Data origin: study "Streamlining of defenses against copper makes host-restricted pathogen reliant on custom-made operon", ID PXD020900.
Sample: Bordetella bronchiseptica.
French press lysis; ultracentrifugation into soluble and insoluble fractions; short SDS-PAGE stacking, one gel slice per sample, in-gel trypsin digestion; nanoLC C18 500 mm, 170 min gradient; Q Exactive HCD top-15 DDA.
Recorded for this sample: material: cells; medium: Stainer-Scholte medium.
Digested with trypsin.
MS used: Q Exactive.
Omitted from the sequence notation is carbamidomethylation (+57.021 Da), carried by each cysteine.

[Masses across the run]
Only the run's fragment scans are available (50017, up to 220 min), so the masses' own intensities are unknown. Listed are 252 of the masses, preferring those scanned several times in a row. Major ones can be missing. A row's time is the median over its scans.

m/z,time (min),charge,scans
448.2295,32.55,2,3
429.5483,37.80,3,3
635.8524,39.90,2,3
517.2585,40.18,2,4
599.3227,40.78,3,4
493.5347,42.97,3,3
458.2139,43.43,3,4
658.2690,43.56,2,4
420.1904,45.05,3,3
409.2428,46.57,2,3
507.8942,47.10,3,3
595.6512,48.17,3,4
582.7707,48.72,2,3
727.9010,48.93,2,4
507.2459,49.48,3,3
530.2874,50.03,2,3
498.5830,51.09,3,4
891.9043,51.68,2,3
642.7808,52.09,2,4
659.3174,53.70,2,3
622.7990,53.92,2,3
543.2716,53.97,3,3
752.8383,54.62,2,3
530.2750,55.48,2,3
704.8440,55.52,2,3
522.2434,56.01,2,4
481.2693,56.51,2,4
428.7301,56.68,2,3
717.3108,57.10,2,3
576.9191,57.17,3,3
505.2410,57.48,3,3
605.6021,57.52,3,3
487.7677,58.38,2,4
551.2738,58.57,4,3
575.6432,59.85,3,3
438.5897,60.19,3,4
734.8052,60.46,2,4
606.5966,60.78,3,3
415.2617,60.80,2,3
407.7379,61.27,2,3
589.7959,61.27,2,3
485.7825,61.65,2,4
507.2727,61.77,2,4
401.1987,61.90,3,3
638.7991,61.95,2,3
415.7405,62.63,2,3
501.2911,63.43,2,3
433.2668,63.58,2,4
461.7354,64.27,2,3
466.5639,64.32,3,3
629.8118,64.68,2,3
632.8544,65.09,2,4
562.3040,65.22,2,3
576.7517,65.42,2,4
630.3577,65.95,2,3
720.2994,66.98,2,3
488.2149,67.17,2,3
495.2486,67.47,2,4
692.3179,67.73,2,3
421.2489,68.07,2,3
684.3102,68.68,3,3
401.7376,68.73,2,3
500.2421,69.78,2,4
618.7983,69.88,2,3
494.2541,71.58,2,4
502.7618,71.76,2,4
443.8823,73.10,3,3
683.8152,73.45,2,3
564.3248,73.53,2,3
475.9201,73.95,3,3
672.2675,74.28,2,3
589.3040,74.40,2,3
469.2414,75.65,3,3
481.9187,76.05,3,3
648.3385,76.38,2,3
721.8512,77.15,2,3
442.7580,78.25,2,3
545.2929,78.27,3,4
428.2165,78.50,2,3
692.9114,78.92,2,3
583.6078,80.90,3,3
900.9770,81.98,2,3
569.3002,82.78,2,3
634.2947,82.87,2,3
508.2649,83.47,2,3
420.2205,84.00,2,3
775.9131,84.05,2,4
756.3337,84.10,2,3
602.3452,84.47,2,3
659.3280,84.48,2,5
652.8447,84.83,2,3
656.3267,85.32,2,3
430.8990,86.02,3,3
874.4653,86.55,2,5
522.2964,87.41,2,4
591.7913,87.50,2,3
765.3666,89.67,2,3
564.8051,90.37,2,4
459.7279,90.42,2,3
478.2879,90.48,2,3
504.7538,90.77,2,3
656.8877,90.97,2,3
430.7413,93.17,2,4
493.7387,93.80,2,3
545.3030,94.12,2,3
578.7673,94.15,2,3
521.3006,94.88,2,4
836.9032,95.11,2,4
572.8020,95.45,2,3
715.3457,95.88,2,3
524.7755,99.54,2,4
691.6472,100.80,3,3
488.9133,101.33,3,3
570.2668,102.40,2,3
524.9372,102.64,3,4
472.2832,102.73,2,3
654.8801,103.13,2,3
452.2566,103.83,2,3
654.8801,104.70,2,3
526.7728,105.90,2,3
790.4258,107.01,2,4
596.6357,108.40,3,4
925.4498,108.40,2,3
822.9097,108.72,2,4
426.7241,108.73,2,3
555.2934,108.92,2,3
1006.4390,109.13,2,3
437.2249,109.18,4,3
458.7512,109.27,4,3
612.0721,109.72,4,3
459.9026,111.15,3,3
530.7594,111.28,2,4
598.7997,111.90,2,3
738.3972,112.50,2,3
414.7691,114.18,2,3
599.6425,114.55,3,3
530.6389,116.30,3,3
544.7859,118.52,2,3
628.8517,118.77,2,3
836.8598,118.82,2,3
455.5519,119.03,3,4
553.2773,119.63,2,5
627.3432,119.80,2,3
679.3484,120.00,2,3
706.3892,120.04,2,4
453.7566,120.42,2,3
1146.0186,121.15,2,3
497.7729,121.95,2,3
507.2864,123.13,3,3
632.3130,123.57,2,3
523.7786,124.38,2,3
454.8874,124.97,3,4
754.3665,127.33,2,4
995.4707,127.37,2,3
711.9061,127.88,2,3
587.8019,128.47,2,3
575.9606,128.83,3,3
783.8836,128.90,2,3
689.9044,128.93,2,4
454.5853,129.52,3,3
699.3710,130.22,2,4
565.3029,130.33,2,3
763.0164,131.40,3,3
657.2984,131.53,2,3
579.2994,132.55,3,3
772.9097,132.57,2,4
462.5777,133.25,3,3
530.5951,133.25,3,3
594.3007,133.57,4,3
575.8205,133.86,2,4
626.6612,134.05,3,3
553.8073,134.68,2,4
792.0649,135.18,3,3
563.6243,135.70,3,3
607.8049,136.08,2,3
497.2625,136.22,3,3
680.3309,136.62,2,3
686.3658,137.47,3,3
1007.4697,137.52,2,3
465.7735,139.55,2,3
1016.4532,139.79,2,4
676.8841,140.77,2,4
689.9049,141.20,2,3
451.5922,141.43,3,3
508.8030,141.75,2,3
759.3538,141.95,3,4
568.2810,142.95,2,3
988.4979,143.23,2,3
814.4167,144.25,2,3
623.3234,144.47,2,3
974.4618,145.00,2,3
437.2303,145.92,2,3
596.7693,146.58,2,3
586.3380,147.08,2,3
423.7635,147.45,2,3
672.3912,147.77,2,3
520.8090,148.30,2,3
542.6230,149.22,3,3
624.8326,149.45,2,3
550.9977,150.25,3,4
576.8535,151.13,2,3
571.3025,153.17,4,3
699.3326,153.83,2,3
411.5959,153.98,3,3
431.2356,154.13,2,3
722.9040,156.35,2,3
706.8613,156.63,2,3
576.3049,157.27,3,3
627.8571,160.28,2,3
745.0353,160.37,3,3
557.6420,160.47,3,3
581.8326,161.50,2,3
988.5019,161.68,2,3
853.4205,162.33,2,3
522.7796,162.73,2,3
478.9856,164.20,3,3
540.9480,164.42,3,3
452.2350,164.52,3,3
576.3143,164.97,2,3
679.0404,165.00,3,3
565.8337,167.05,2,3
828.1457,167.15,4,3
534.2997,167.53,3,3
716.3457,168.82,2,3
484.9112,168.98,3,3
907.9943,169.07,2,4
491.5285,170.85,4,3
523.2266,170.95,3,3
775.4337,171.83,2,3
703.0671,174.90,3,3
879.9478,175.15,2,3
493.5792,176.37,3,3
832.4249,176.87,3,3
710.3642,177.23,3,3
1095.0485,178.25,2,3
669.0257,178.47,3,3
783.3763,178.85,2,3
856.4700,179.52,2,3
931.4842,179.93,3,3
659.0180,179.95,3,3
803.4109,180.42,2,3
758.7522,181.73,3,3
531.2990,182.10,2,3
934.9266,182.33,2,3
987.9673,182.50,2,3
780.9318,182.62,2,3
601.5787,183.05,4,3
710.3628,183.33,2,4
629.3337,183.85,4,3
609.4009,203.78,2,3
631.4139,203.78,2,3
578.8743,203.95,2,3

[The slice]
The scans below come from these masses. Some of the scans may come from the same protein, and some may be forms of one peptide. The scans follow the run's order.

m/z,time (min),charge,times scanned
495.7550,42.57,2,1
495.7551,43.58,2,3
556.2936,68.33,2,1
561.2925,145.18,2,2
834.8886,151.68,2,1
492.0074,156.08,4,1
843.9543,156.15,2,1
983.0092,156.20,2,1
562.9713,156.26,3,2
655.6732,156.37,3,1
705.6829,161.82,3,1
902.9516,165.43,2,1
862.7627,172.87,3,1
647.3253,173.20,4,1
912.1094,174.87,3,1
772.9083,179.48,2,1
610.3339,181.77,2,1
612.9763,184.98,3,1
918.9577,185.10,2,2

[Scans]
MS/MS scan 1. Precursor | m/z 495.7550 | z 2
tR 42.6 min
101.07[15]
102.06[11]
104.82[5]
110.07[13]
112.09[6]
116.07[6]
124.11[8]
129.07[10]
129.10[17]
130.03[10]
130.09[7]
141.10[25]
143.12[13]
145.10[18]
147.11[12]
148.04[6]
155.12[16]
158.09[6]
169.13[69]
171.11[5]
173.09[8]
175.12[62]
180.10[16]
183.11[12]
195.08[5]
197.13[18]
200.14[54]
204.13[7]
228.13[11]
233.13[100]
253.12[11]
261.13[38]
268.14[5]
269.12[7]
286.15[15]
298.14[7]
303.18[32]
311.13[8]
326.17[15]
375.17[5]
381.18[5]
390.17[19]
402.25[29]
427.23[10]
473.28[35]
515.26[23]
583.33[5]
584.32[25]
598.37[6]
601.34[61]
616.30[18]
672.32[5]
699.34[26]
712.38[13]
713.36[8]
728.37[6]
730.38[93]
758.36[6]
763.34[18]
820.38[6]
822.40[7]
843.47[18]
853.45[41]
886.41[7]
Candidate: M(+15.99)LEQAVQR
ID confidence: 99%
Close rivals: none
Protein: Transcriptional regulatory protein FixJ (L490_2333, A0ABR4RE92)
Annotation:
101.07	immonium Q
102.06	immonium E
112.09	immonium R-NH3
143.12	internal AV-CO
158.09	y1-NH3+
171.11	internal AV
175.12	y1+
197.13	b2-CH4SO+
200.14	internal VQ-CO
228.13	internal VQ
233.13	a2+
261.13	b2+
286.15	y2-NH3+
303.18	y2+
326.17	b3-CH4SO+
390.17	b3+
402.25	y3+
427.23	internal QAVQ
473.28	y4+
584.32	y5-NH3+
601.34	y5+
712.38	y6-H2O+
713.36	y6-NH3+
730.38	y6+
843.47	y7+

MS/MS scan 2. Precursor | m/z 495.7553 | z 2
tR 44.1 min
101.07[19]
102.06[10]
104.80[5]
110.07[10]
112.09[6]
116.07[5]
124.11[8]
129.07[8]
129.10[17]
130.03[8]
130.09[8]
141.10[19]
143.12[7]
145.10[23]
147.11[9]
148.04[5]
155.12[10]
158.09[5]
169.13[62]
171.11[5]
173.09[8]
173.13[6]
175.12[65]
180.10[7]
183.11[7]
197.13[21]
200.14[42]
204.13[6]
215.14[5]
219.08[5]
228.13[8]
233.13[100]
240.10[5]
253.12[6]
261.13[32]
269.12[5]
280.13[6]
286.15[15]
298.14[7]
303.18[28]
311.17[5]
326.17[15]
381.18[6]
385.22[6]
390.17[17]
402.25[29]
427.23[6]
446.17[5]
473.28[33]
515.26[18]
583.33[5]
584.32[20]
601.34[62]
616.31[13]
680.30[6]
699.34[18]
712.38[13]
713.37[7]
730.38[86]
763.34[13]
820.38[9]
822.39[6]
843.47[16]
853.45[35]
Same precursor as scan 1, but 2 min later. The peaks in common include scan 1's b3+, y1+, y2+, y3+, y4+, y5+, y6+ and y7+.
Candidate: M(+15.99)LEQAVQR
ID confidence: 99%
Close rivals: none
Protein: Transcriptional regulatory protein FixJ (L490_2333, A0ABR4RE92)
Annotation:
101.07	immonium Q
102.06	immonium E
112.09	immonium R-NH3
143.12	internal AV-CO
158.09	y1-NH3+
171.11	internal AV
175.12	y1+
197.13	b2-CH4SO+
200.14	internal VQ-CO
228.13	internal VQ
233.13	a2+
261.13	b2+
286.15	y2-NH3+
303.18	y2+
326.17	b3-CH4SO+
385.22	y3-NH3+
390.17	b3+
402.25	y3+
427.23	internal QAVQ
473.28	y4+
584.32	y5-NH3+
601.34	y5+
712.38	y6-H2O+
730.38	y6+
843.47	y7+

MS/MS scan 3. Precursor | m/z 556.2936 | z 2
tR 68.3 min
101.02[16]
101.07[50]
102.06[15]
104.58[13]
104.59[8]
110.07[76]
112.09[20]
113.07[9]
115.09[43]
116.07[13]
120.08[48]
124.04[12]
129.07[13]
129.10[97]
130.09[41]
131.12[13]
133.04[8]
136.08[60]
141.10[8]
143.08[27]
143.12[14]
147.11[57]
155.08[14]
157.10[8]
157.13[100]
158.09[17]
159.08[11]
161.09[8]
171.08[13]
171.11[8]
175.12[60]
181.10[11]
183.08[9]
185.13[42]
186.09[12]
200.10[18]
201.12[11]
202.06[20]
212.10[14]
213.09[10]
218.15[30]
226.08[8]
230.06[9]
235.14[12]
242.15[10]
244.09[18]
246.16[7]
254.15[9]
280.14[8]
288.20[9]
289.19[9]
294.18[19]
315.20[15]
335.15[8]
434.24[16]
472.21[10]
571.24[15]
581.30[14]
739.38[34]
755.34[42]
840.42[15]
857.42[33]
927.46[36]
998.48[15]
Candidate: LASTGTFSTAR
ID confidence: 99%
Close rivals: none
Protein: Autotransporter (BB0450, A0A0H3LH68)
Annotation:
112.09	immonium R-NH3
120.08	immonium F
157.13	a2+
158.09	y1-NH3+
175.12	y1+
185.13	b2+
246.16	y2+
254.15	b3-H2O+
434.24	y4+
581.30	y5+
739.38	y7+
840.42	y8+
927.46	y9+
998.48	y10+

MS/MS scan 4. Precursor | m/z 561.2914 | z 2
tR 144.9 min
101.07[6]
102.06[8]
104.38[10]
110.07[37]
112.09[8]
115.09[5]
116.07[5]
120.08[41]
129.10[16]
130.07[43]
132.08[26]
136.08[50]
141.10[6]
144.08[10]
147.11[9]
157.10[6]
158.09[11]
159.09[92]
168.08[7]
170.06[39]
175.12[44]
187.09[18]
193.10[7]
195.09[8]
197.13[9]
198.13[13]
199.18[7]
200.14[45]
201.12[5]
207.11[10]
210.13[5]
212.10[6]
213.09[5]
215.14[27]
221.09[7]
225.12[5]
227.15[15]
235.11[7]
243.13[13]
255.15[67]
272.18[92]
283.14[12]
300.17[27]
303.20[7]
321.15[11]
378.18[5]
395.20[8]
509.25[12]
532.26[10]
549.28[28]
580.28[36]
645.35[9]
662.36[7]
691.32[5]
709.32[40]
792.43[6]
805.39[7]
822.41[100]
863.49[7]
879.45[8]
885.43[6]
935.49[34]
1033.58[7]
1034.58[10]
Candidate: WLLEANGYR
ID confidence: 99%
Close rivals: none
Protein: Transcriptional regulatory protein FixJ (L490_2333, A0ABR4RE92)
Annotation:
102.06	immonium E
112.09	immonium R-NH3
136.08	immonium Y
158.09	y1-NH3+
159.09	immonium W
175.12	y1+
193.10	internal GY-CO
215.14	internal LE-CO
221.09	internal GY
225.12	internal LE-H2O
243.13	internal LE
272.18	a2+
300.17	b2+
321.15	y2-NH3+
378.18	y3-NH3+
395.20	y3+
509.25	y4+
580.28	y5+
691.32	y6-H2O+
709.32	y6+
805.39	y7-NH3+
822.41	y7+
935.49	y8+

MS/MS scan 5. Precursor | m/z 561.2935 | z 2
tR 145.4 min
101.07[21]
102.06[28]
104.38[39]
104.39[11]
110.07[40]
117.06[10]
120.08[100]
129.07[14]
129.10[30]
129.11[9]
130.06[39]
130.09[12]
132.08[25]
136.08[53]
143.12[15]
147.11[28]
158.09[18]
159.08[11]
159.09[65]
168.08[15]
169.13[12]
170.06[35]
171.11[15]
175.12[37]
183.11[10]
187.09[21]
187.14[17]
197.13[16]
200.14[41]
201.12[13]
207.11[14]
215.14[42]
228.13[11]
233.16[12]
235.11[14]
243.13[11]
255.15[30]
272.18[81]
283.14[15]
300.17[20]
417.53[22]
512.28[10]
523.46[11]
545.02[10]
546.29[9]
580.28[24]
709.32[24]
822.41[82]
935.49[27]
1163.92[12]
The same precursor as scan 4. The peaks in common include that scan's b2+, y1+, y5+, y6+, y7+ and y8+.
Candidate: WLLEANGYR
ID confidence: 99%
Close rivals: none
Protein: Transcriptional regulatory protein FixJ (L490_2333, A0ABR4RE92)
Annotation:
102.06	immonium E
136.08	immonium Y
158.09	y1-NH3+
159.09	immonium W
175.12	y1+
272.18	a2+
300.17	b2+
580.28	y5+
709.32	y6+
822.41	y7+
935.49	y8+

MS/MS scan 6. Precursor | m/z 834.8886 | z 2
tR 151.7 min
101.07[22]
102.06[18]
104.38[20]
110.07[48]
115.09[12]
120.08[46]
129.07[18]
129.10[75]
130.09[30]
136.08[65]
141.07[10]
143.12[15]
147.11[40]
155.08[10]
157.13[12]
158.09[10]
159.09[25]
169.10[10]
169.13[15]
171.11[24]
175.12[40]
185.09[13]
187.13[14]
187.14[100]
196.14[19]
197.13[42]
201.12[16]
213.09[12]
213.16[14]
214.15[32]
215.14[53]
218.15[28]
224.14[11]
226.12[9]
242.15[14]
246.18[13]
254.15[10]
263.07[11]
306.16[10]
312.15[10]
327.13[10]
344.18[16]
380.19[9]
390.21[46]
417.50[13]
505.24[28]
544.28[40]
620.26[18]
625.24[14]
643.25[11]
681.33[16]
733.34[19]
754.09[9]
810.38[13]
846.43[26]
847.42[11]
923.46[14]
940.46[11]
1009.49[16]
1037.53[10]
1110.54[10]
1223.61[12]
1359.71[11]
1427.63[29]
Candidate: QLSDDTYLLDDGTGR
ID confidence: 99%
Close rivals: none
Protein: OB domain protein (L490_2474, A0ABR4RHK2)
Annotation:
101.07	a1+
136.08	immonium Y
158.09	y1-NH3+
175.12	y1+
214.15	a2+
224.14	b2-H2O+
242.15	b2+
312.15	b3-NH3+
390.21	y4+
505.24	y5+
620.26	y6+
643.25	b6-NH3+
733.34	y7+
846.43	y8+
1009.49	y9+
1110.54	y10+
1427.63	y13+

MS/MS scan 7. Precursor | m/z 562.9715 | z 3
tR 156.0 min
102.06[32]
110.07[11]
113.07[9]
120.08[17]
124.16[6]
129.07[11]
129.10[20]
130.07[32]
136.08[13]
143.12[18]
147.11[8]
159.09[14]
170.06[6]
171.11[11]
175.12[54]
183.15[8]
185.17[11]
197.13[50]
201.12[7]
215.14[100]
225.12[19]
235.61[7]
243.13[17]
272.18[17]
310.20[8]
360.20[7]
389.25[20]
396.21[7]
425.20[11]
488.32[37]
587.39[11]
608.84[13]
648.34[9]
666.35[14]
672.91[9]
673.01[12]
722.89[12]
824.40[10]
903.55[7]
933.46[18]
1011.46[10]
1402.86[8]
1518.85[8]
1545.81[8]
Candidate: ELLDTARDDAVVTLR
ID confidence: 99%
Close rivals: none
Protein: OB domain protein (L490_2474, A0ABR4RHK2)
Annotation:
102.06	a1+
143.12	internal AV-CO
171.11	internal AV
175.12	y1+
201.12	internal VT
215.14	a2+
225.12	b2-H2O+
243.13	b2+
389.25	y3+
488.32	y4+
587.39	y5+
608.84	y11++
666.35	y12++
722.89	y13++
1011.46	b9-H2O+

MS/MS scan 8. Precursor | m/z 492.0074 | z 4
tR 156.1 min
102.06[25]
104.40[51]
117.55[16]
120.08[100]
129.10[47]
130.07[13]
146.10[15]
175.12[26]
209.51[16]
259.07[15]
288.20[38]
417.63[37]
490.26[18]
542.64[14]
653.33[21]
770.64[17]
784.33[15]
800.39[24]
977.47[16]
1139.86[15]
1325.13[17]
Candidate: KGAVDFLEKPFNESDLR
ID confidence: 90%
Close rivals: none
Protein: Transcriptional regulatory protein FixJ (L490_2333, A0ABR4RE92)
Annotation:
102.06	immonium E
120.08	b3-H2O++
175.12	y1+
288.20	y2+
490.26	y4+
977.47	y8+

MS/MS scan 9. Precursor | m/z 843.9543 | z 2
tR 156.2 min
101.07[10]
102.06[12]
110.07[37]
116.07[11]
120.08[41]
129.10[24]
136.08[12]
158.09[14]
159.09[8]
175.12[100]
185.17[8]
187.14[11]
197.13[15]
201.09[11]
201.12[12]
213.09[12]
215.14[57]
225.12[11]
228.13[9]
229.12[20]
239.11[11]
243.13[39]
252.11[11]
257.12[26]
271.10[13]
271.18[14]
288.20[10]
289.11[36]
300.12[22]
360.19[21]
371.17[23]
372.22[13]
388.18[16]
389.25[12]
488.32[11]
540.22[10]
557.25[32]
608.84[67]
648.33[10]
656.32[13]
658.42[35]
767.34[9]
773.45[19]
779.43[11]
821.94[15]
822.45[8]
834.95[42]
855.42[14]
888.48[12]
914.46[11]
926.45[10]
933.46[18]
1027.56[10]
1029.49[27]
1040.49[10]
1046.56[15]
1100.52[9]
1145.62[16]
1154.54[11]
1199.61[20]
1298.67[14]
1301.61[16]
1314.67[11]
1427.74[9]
The same neutral mass as scan 7, in a different charge state and at about the same time. Shared peaks include scan 7's b2+, y1+, y3+, y4+ and y11++.
Candidate: ELLDTARDDAVVTLR
ID confidence: 99%
Close rivals: none
Protein: OB domain protein (L490_2474, A0ABR4RHK2)
Annotation:
102.06	a1+
158.09	y1-NH3+
175.12	y1+
201.12	internal VT
215.14	a2+
225.12	b2-H2O+
229.12	internal LD
243.13	b2+
271.18	y2-NH3+
288.20	y2+
372.22	y3-NH3+
389.25	y3+
488.32	y4+
608.84	y11++
658.42	y6+
773.45	y7+
779.43	y14++
834.95	p-H2O++
888.48	y8+
914.46	b8+
1027.56	y9-NH3+
1029.49	b9+
1100.52	b10+
1298.67	b12+
1314.67	y12-NH3+
1427.74	y13-NH3+

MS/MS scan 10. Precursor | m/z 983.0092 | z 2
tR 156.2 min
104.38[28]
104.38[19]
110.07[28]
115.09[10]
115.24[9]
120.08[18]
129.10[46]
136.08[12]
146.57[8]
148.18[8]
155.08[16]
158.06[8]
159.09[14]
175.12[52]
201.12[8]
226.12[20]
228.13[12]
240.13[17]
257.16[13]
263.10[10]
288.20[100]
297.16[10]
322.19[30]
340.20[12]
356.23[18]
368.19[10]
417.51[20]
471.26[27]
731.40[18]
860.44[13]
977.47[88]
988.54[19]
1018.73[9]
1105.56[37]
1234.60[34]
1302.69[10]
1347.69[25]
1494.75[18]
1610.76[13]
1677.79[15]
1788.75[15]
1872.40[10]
The same neutral mass as scan 8, at another charge and at about the same time. Shared peaks include that scan's y1+, y2+ and y8+.
Candidate: KGAVDFLEKPFNESDLR
ID confidence: 99%
Close rivals: none
Protein: Transcriptional regulatory protein FixJ (L490_2333, A0ABR4RE92)
Annotation:
120.08	immonium F
175.12	y1+
228.13	internal GAV
240.13	b3-NH3+
257.16	b3+
263.10	internal DF
288.20	y2+
356.23	b4+
471.26	b5+
731.40	b7+
860.44	b8+
977.47	y8+
988.54	b9+
1105.56	y9+
1234.60	y10+
1347.69	y11+
1494.75	y12+
1677.79	b15+

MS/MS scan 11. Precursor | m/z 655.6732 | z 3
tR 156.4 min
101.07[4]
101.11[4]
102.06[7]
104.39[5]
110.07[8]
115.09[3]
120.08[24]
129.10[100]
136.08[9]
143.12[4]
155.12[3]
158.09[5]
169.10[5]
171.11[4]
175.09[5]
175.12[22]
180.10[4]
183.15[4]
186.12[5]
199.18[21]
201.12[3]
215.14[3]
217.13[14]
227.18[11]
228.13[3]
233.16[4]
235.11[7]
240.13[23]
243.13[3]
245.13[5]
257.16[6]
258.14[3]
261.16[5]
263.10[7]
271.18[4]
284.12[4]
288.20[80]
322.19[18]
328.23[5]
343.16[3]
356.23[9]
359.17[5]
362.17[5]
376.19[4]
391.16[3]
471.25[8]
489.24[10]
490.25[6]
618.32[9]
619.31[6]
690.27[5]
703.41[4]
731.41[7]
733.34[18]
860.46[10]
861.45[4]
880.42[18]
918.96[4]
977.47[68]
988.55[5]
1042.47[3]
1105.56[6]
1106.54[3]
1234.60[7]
The same neutral mass as scan 8, at another charge and at about the same time. The peaks in common include that scan's y1+, y2+ and y8+.
Candidate: KGAVDFLEKPFNESDLR
ID confidence: 99%
Close rivals: none
Protein: Transcriptional regulatory protein FixJ (L490_2333, A0ABR4RE92)
Annotation:
101.11	a1+
102.06	immonium E
120.08	b3-H2O++
143.12	internal AV-CO
158.09	y1-NH3+
169.10	b2-NH3+
171.11	internal AV
175.12	y1+
186.12	b2+
215.14	internal LE-CO
217.13	internal PF-CO
228.13	internal GAV
233.16	internal FL-CO
235.11	internal DF-CO
240.13	b3-NH3+
243.13	internal LE
245.13	internal PF
257.16	b3+
258.14	internal EK
261.16	internal FL
263.10	internal DF
271.18	y2-NH3+
288.20	y2+
328.23	a4+
343.16	internal GAVD
356.23	b4+
359.17	internal PFN
362.17	internal VDF
376.19	internal DFL
391.16	internal FNE
471.25	b5+
489.24	y8++
618.32	b6+
690.27	internal PFNESD
703.41	a7+
731.41	b7+
733.34	y6+
860.46	b8+
880.42	y7+
918.96	y16++
977.47	y8+
988.55	b9+
1105.56	y9+
1234.60	y10+

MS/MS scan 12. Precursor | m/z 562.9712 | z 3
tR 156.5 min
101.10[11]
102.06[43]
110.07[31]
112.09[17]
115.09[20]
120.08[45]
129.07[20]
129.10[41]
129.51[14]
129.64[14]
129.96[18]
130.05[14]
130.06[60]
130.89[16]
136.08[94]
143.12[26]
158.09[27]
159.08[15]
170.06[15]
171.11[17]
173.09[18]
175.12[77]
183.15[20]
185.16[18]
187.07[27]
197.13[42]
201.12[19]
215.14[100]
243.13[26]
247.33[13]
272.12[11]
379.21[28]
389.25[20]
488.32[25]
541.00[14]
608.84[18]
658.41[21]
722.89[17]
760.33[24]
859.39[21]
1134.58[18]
The same precursor as scan 7. The peaks in common include that scan's b2+, y1+, y3+, y4+, y11++ and y13++.
Candidate: ELLDTARDDAVVTLR
ID confidence: 90%
Close rivals: none
Protein: OB domain protein (L490_2474, A0ABR4RHK2)
Annotation:
102.06	a1+
112.09	immonium R-NH3
158.09	y1-NH3+
175.12	y1+
215.14	a2+
243.13	b2+
389.25	y3+
488.32	y4+
608.84	y11++
722.89	y13++

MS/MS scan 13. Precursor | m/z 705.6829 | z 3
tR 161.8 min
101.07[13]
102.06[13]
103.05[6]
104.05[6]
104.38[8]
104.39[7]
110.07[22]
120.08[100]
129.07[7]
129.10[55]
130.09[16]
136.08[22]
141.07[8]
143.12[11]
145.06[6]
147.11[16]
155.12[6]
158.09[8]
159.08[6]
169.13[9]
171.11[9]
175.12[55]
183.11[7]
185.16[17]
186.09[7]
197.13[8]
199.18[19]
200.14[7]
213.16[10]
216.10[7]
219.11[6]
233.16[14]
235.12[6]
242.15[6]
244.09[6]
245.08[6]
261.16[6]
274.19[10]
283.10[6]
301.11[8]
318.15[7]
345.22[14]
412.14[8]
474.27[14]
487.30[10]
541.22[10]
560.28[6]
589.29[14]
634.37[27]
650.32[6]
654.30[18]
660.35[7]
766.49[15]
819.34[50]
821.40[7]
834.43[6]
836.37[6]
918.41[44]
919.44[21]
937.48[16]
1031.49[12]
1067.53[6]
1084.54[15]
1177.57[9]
Candidate: NTPHLSSTVFIVDDDEAVR
ID confidence: 99%
Close rivals: none
Protein: Transcriptional regulatory protein FixJ (L490_2333, A0ABR4RE92)
Annotation:
102.06	immonium E
110.07	immonium H
120.08	immonium F
143.12	internal AV-CO
158.09	y1-NH3+
171.11	internal AV
175.12	y1+
185.16	internal IV-CO
213.16	internal IV
216.10	b2+
233.16	internal FI-CO
235.12	internal PH
245.08	internal DE
261.16	internal FI
274.19	y2+
345.22	y3+
474.27	y4+
589.29	y5+
650.32	b6+
819.34	y7+
821.40	b15++
918.41	y8+
937.48	b9+
1031.49	y9+
1084.54	b10+

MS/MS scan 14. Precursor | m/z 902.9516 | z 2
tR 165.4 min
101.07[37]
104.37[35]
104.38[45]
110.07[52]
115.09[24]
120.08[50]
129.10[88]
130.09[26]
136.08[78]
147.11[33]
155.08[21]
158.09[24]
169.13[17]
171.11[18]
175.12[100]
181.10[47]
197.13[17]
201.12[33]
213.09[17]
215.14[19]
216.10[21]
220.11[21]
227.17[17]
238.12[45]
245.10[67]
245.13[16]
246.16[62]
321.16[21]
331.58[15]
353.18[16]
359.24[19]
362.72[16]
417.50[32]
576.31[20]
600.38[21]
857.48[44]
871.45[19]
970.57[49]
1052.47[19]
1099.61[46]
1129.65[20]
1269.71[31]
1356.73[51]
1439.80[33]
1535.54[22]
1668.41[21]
Candidate: M(+15.99)PGM(+15.99)SGLELQEQLIAR
ID confidence: 99%
Close rivals: none
Protein: Transcriptional regulatory protein FixJ (L490_2333, A0ABR4RE92)
Annotation:
101.07	immonium Q
158.09	y1-NH3+
175.12	y1+
181.10	b2-CH4SO+
238.12	b3-CH4SO+
245.10	b2+
246.16	y2+
359.24	y3+
600.38	y5+
857.48	y7+
970.57	y8+
1099.61	y9+
1269.71	y11+
1356.73	y12+

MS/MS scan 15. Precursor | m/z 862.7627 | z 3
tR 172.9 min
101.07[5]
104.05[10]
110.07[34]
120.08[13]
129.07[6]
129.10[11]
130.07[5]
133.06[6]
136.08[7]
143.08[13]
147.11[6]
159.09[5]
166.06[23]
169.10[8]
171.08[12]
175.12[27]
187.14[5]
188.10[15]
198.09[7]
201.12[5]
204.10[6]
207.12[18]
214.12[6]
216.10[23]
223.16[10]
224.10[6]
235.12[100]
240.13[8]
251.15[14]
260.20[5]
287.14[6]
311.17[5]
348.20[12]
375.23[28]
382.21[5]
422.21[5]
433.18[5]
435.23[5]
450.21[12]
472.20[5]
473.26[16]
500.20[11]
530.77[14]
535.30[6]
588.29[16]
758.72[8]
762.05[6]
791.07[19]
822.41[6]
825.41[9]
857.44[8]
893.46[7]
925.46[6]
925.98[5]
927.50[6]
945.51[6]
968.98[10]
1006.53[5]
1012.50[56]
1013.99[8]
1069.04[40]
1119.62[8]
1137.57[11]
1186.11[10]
Against scan 13, this peptide measures about 471.24 Da heavier. Recurring here: that scan's b2+ and y1+. Shifted by that mass: that scan's y4+ to 945.51 (y8+ here).
Candidate: NTPHLSSTVFIVDDDEAVRDSLR
ID confidence: 99%
Close rivals: none
Protein: Transcriptional regulatory protein FixJ (L490_2333, A0ABR4RE92)
Annotation:
110.07	immonium H
120.08	immonium F
175.12	y1+
188.10	a2+
198.09	b2-H2O+
201.12	internal LS
207.12	internal PH-CO
216.10	b2+
223.16	internal HL-CO
235.12	internal PH
251.15	internal HL
348.20	internal PHL
375.23	y3+
422.21	a4+
433.18	b4-NH3+
450.21	b4+
473.26	y8++
530.77	y9++
588.29	y10++
758.72	y20+++
791.07	y21+++
825.41	y14++
925.46	y16++
927.50	y8-H2O+
945.51	y8+
968.98	y17++
1012.50	y18++
1069.04	y19++
1137.57	y20++
1186.11	y21++

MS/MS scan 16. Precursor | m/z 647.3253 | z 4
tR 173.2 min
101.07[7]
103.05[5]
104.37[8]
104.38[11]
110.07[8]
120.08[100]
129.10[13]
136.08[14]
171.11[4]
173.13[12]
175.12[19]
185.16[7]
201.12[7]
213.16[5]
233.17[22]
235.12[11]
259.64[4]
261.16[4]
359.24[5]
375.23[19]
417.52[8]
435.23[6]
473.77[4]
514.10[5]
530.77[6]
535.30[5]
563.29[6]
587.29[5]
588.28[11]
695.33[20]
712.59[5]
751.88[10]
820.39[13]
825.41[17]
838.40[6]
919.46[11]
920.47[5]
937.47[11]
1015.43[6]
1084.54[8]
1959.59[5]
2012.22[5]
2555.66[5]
The same neutral mass as scan 15, in a different charge state and at about the same time. Recurring here: scan 15's y1+, y3+, y9++, y10++ and y14++.
Candidate: NTPHLSSTVFIVDDDEAVRDSLR
ID confidence: 90%
Close rivals: none
Protein: Transcriptional regulatory protein FixJ (L490_2333, A0ABR4RE92)
Annotation:
110.07	immonium H
120.08	immonium F
171.11	internal AV
173.13	internal LS-CO
175.12	y1+
185.16	internal IV-CO
201.12	internal LS
213.16	internal IV
233.17	internal FI-CO
235.12	internal PH
261.16	internal FI
375.23	y3+
435.23	internal PHLS
530.77	y9++
535.30	a5+
563.29	b5+
588.28	y10++
695.33	y12++
751.88	y13++
820.39	b8-H2O+
825.41	y14++
838.40	b8+
919.46	b9-H2O+
937.47	b9+
1084.54	b10+

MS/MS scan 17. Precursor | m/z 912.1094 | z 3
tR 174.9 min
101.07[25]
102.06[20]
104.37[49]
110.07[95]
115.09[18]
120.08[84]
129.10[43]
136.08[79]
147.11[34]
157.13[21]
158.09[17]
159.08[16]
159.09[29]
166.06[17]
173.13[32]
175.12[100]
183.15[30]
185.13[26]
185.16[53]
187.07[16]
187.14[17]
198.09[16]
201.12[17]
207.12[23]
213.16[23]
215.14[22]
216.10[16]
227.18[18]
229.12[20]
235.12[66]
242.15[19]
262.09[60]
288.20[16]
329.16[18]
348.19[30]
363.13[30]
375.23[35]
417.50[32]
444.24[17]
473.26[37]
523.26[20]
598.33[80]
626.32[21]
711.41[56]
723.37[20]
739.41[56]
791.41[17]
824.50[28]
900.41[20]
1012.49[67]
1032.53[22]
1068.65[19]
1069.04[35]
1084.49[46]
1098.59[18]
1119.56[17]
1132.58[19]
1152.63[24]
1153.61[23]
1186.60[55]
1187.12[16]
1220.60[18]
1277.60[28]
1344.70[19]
Candidate: M(+15.99)NTPHLSSTVFIVDDDEAVRDSLR as its M+1 isotope
ID confidence: 90%
Close rivals: none
Protein: Transcriptional regulatory protein FixJ (L490_2333, A0ABR4RE92)
Annotation:
102.06	immonium E
110.07	immonium H
120.08	immonium F
158.09	y1-NH3+
175.12	y1+
198.09	b2-CH4SO+
262.09	b2+
288.20	y2+
348.19	internal TVF
363.13	b3+
375.23	y3+
473.26	y8++
1012.49	y18++
1069.04	y19++
1084.49	b10+

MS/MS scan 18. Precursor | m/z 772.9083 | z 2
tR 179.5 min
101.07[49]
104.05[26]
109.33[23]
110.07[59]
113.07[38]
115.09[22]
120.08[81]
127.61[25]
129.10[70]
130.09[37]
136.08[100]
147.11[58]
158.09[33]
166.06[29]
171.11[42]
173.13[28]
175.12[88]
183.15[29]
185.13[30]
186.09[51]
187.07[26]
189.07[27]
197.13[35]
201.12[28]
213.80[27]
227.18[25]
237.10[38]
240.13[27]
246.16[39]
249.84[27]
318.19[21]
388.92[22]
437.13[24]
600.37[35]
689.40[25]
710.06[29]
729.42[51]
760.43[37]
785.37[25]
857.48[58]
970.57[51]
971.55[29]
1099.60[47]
Relative to scan 14, this peptide measures about 260.09 Da lighter. Shared peaks include scan 14's y1+, y2+, y5+, y7+, y8+ and y9+.
Candidate: GMSGLELQEQLIAR
ID confidence: 99%
Close rivals: none
Protein: Transcriptional regulatory protein FixJ (L490_2333, A0ABR4RE92)
Annotation:
101.07	immonium Q
104.05	immonium M
158.09	y1-NH3+
175.12	y1+
189.07	b2+
246.16	y2+
600.37	y5+
729.42	y6+
857.48	y7+
970.57	y8+
1099.60	y9+

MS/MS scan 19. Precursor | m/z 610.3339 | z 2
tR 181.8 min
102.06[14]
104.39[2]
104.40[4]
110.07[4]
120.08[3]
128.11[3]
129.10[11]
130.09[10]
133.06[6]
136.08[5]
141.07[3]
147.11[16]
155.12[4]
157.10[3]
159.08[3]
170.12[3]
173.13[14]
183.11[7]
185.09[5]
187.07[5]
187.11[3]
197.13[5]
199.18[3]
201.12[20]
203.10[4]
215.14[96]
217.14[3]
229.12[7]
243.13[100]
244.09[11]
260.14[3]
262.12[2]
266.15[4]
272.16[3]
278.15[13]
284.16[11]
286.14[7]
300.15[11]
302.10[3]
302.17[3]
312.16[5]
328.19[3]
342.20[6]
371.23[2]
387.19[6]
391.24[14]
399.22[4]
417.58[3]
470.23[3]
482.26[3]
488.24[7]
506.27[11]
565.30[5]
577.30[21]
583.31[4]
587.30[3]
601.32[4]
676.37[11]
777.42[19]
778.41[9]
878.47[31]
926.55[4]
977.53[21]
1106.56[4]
Candidate: LEVTTVADLMK
ID confidence: 99%
Close rivals: none
Protein: Transcriptional regulatory protein FixJ (L490_2333, A0ABR4RE92)
Annotation:
102.06	immonium E
129.10	y1-H2O+
130.09	y1-NH3+
147.11	y1+
159.08	internal AD-CO
173.13	internal VT-CO
183.11	internal VT-H2O
185.09	internal TT-H2O
187.07	internal AD
201.12	internal VT
203.10	internal TT
215.14	a2+
229.12	internal EV
243.13	b2+
260.14	y2-H2O+
272.16	internal TVA
278.15	y2+
284.16	internal VTT-H2O
286.14	internal VAD
300.15	internal ADL
302.17	internal VTT
342.20	b3+
387.19	internal TVAD
391.24	y3+
399.22	internal VADL
506.27	y4+
577.30	y5+
676.37	y6+
777.42	y7+
878.47	y8+
977.53	y9+

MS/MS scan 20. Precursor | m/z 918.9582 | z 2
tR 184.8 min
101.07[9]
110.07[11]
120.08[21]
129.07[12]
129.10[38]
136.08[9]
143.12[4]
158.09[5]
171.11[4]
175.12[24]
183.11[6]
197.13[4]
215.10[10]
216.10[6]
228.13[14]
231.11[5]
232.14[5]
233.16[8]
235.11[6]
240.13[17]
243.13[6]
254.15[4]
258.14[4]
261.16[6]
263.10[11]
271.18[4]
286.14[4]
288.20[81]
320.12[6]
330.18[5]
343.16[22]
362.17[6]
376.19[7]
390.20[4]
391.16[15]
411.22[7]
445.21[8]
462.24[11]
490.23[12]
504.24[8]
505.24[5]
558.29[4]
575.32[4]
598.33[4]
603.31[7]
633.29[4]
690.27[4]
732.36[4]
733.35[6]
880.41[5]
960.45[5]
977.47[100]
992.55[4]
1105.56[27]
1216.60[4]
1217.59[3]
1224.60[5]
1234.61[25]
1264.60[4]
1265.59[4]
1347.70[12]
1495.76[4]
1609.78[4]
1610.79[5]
Compared with scan 11, the neutral mass is about 128.10 Da lighter. Recurring here: scan 11's y1+, y2+, y6+, y7+, y8+, y9+ and y10+. Shifted by that mass: that scan's b3+ to 129.07 (b2+ here), b4+ to 228.13 (b3+ here), b5+ to 343.16 (b4+ here), b6+ to 490.23 (b5+ here), b7+ to 603.31 (b6+ here).
Candidate: GAVDFLEKPFNESDLR
ID confidence: 99%
Close rivals: none
Protein: Transcriptional regulatory protein FixJ (L490_2333, A0ABR4RE92)
Annotation:
101.07	a2+
120.08	immonium F
129.07	b2+
143.12	internal AV-CO
158.09	y1-NH3+
171.11	internal AV
175.12	y1+
215.10	internal VD
228.13	b3+
233.16	internal FL-CO
235.11	internal DF-CO
240.13	internal EK-H2O
243.13	internal LE
258.14	internal EK
261.16	internal FL
263.10	internal DF
271.18	y2-NH3+
288.20	y2+
343.16	b4+
362.17	internal VDF
376.19	internal DFL
390.20	internal FLE
391.16	internal FNE
462.24	a5+
490.23	b5+
603.31	b6+
732.36	b7+
733.35	y6+
880.41	y7+
960.45	y8-NH3+
977.47	y8+
1105.56	y9+
1216.60	y10-H2O+
1217.59	y10-NH3+
1234.61	y10+
1347.70	y11+
1609.78	y13+
1610.79	y13+ isotope

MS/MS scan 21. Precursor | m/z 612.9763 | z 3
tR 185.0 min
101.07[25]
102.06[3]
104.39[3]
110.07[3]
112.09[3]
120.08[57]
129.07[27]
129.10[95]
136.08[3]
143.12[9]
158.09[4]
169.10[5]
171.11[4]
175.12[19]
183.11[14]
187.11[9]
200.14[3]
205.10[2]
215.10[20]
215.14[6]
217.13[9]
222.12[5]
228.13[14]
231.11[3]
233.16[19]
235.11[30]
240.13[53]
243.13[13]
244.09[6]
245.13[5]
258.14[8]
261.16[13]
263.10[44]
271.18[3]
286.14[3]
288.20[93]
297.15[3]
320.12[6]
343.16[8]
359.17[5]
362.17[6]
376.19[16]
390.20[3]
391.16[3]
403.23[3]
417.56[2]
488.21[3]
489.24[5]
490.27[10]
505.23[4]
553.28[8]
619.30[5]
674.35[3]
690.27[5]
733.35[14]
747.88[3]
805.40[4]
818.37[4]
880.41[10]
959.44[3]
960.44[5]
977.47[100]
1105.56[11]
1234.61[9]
The same neutral mass as scan 20, in a different charge state and at about the same time. Shared peaks include that scan's b4+, y1+, y2+, y6+, y7+, y8+, y9+ and y10+.
Candidate: GAVDFLEKPFNESDLR
ID confidence: 99%
Close rivals: none
Protein: Transcriptional regulatory protein FixJ (L490_2333, A0ABR4RE92)
Annotation:
101.07	a2+
102.06	immonium E
112.09	immonium R-NH3
120.08	immonium F
129.07	b2+
143.12	internal AV-CO
158.09	y1-NH3+
171.11	internal AV
175.12	y1+
187.11	internal VD-CO
200.14	a3+
215.10	internal VD
215.14	internal LE-CO
217.13	internal PF-CO
228.13	b3+
233.16	internal FL-CO
235.11	internal DF-CO
240.13	internal EK-H2O
243.13	internal LE
244.09	internal NE
245.13	internal PF
258.14	internal EK
261.16	internal FL
263.10	internal DF
271.18	y2-NH3+
286.14	internal AVD
288.20	y2+
343.16	b4+
359.17	internal PFN
362.17	internal VDF
376.19	internal DFL
390.20	internal FLE
391.16	internal FNE
403.23	y3+
488.21	internal PFNE
489.24	y8++
490.27	y4+
505.23	internal DFLE
553.28	y9++
619.30	y5+
674.35	b12++
690.27	internal PFNESD
733.35	y6+
747.88	y12++
805.40	y13++
880.41	y7+
959.44	y8-H2O+
960.44	y8-NH3+
977.47	y8+
1105.56	y9+
1234.61	y10+

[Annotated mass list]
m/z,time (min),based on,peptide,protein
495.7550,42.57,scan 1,M(+15.99)LEQAVQR,Transcriptional regulatory protein FixJ (A0ABR4RE92)
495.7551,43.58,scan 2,M(+15.99)LEQAVQR,Transcriptional regulatory protein FixJ (A0ABR4RE92)
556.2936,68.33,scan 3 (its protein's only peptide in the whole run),LASTGTFSTAR,Autotransporter (A0A0H3LH68) (rests on one peptide)
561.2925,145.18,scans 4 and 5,WLLEANGYR,Transcriptional regulatory protein FixJ (A0ABR4RE92)
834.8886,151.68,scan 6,QLSDDTYLLDDGTGR,OB domain protein (A0ABR4RHK2)
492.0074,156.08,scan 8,KGAVDFLEKPFNESDLR,Transcriptional regulatory protein FixJ (A0ABR4RE92)
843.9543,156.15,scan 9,ELLDTARDDAVVTLR,OB domain protein (A0ABR4RHK2)
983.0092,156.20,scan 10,KGAVDFLEKPFNESDLR,Transcriptional regulatory protein FixJ (A0ABR4RE92)
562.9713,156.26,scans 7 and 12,ELLDTARDDAVVTLR,OB domain protein (A0ABR4RHK2)
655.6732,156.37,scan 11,KGAVDFLEKPFNESDLR,Transcriptional regulatory protein FixJ (A0ABR4RE92)
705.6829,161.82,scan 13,NTPHLSSTVFIVDDDEAVR,Transcriptional regulatory protein FixJ (A0ABR4RE92)
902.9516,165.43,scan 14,M(+15.99)PGM(+15.99)SGLELQEQLIAR,Transcriptional regulatory protein FixJ (A0ABR4RE92)
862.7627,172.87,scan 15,NTPHLSSTVFIVDDDEAVRDSLR,Transcriptional regulatory protein FixJ (A0ABR4RE92)
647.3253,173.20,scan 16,NTPHLSSTVFIVDDDEAVRDSLR,Transcriptional regulatory protein FixJ (A0ABR4RE92)
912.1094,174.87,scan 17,M(+15.99)NTPHLSSTVFIVDDDEAVRDSLR as its M+1 isotope,Transcriptional regulatory protein FixJ (A0ABR4RE92)
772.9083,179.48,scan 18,GMSGLELQEQLIAR,Transcriptional regulatory protein FixJ (A0ABR4RE92)
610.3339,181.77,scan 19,LEVTTVADLMK,Transcriptional regulatory protein FixJ (A0ABR4RE92)
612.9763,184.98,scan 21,GAVDFLEKPFNESDLR,Transcriptional regulatory protein FixJ (A0ABR4RE92)
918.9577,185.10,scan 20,GAVDFLEKPFNESDLR,Transcriptional regulatory protein FixJ (A0ABR4RE92)

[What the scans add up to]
- Scans 1, 2, 4, 5, 8, 10, 11, 13, 14, 15, 16, 17, 18, 19, 20 and 21: 10 peptides of Transcriptional regulatory protein FixJ (L490_2333, A0ABR4RE92). These scans cover residues 1-33, 61-76, 100-116, 122-129 and 188-198 of its 208 residues.
- Scans 6, 7, 9 and 12: 2 peptides of OB domain protein (L490_2474, A0ABR4RHK2). These scans cover residues 38-52 and 58-72 of its 122 residues.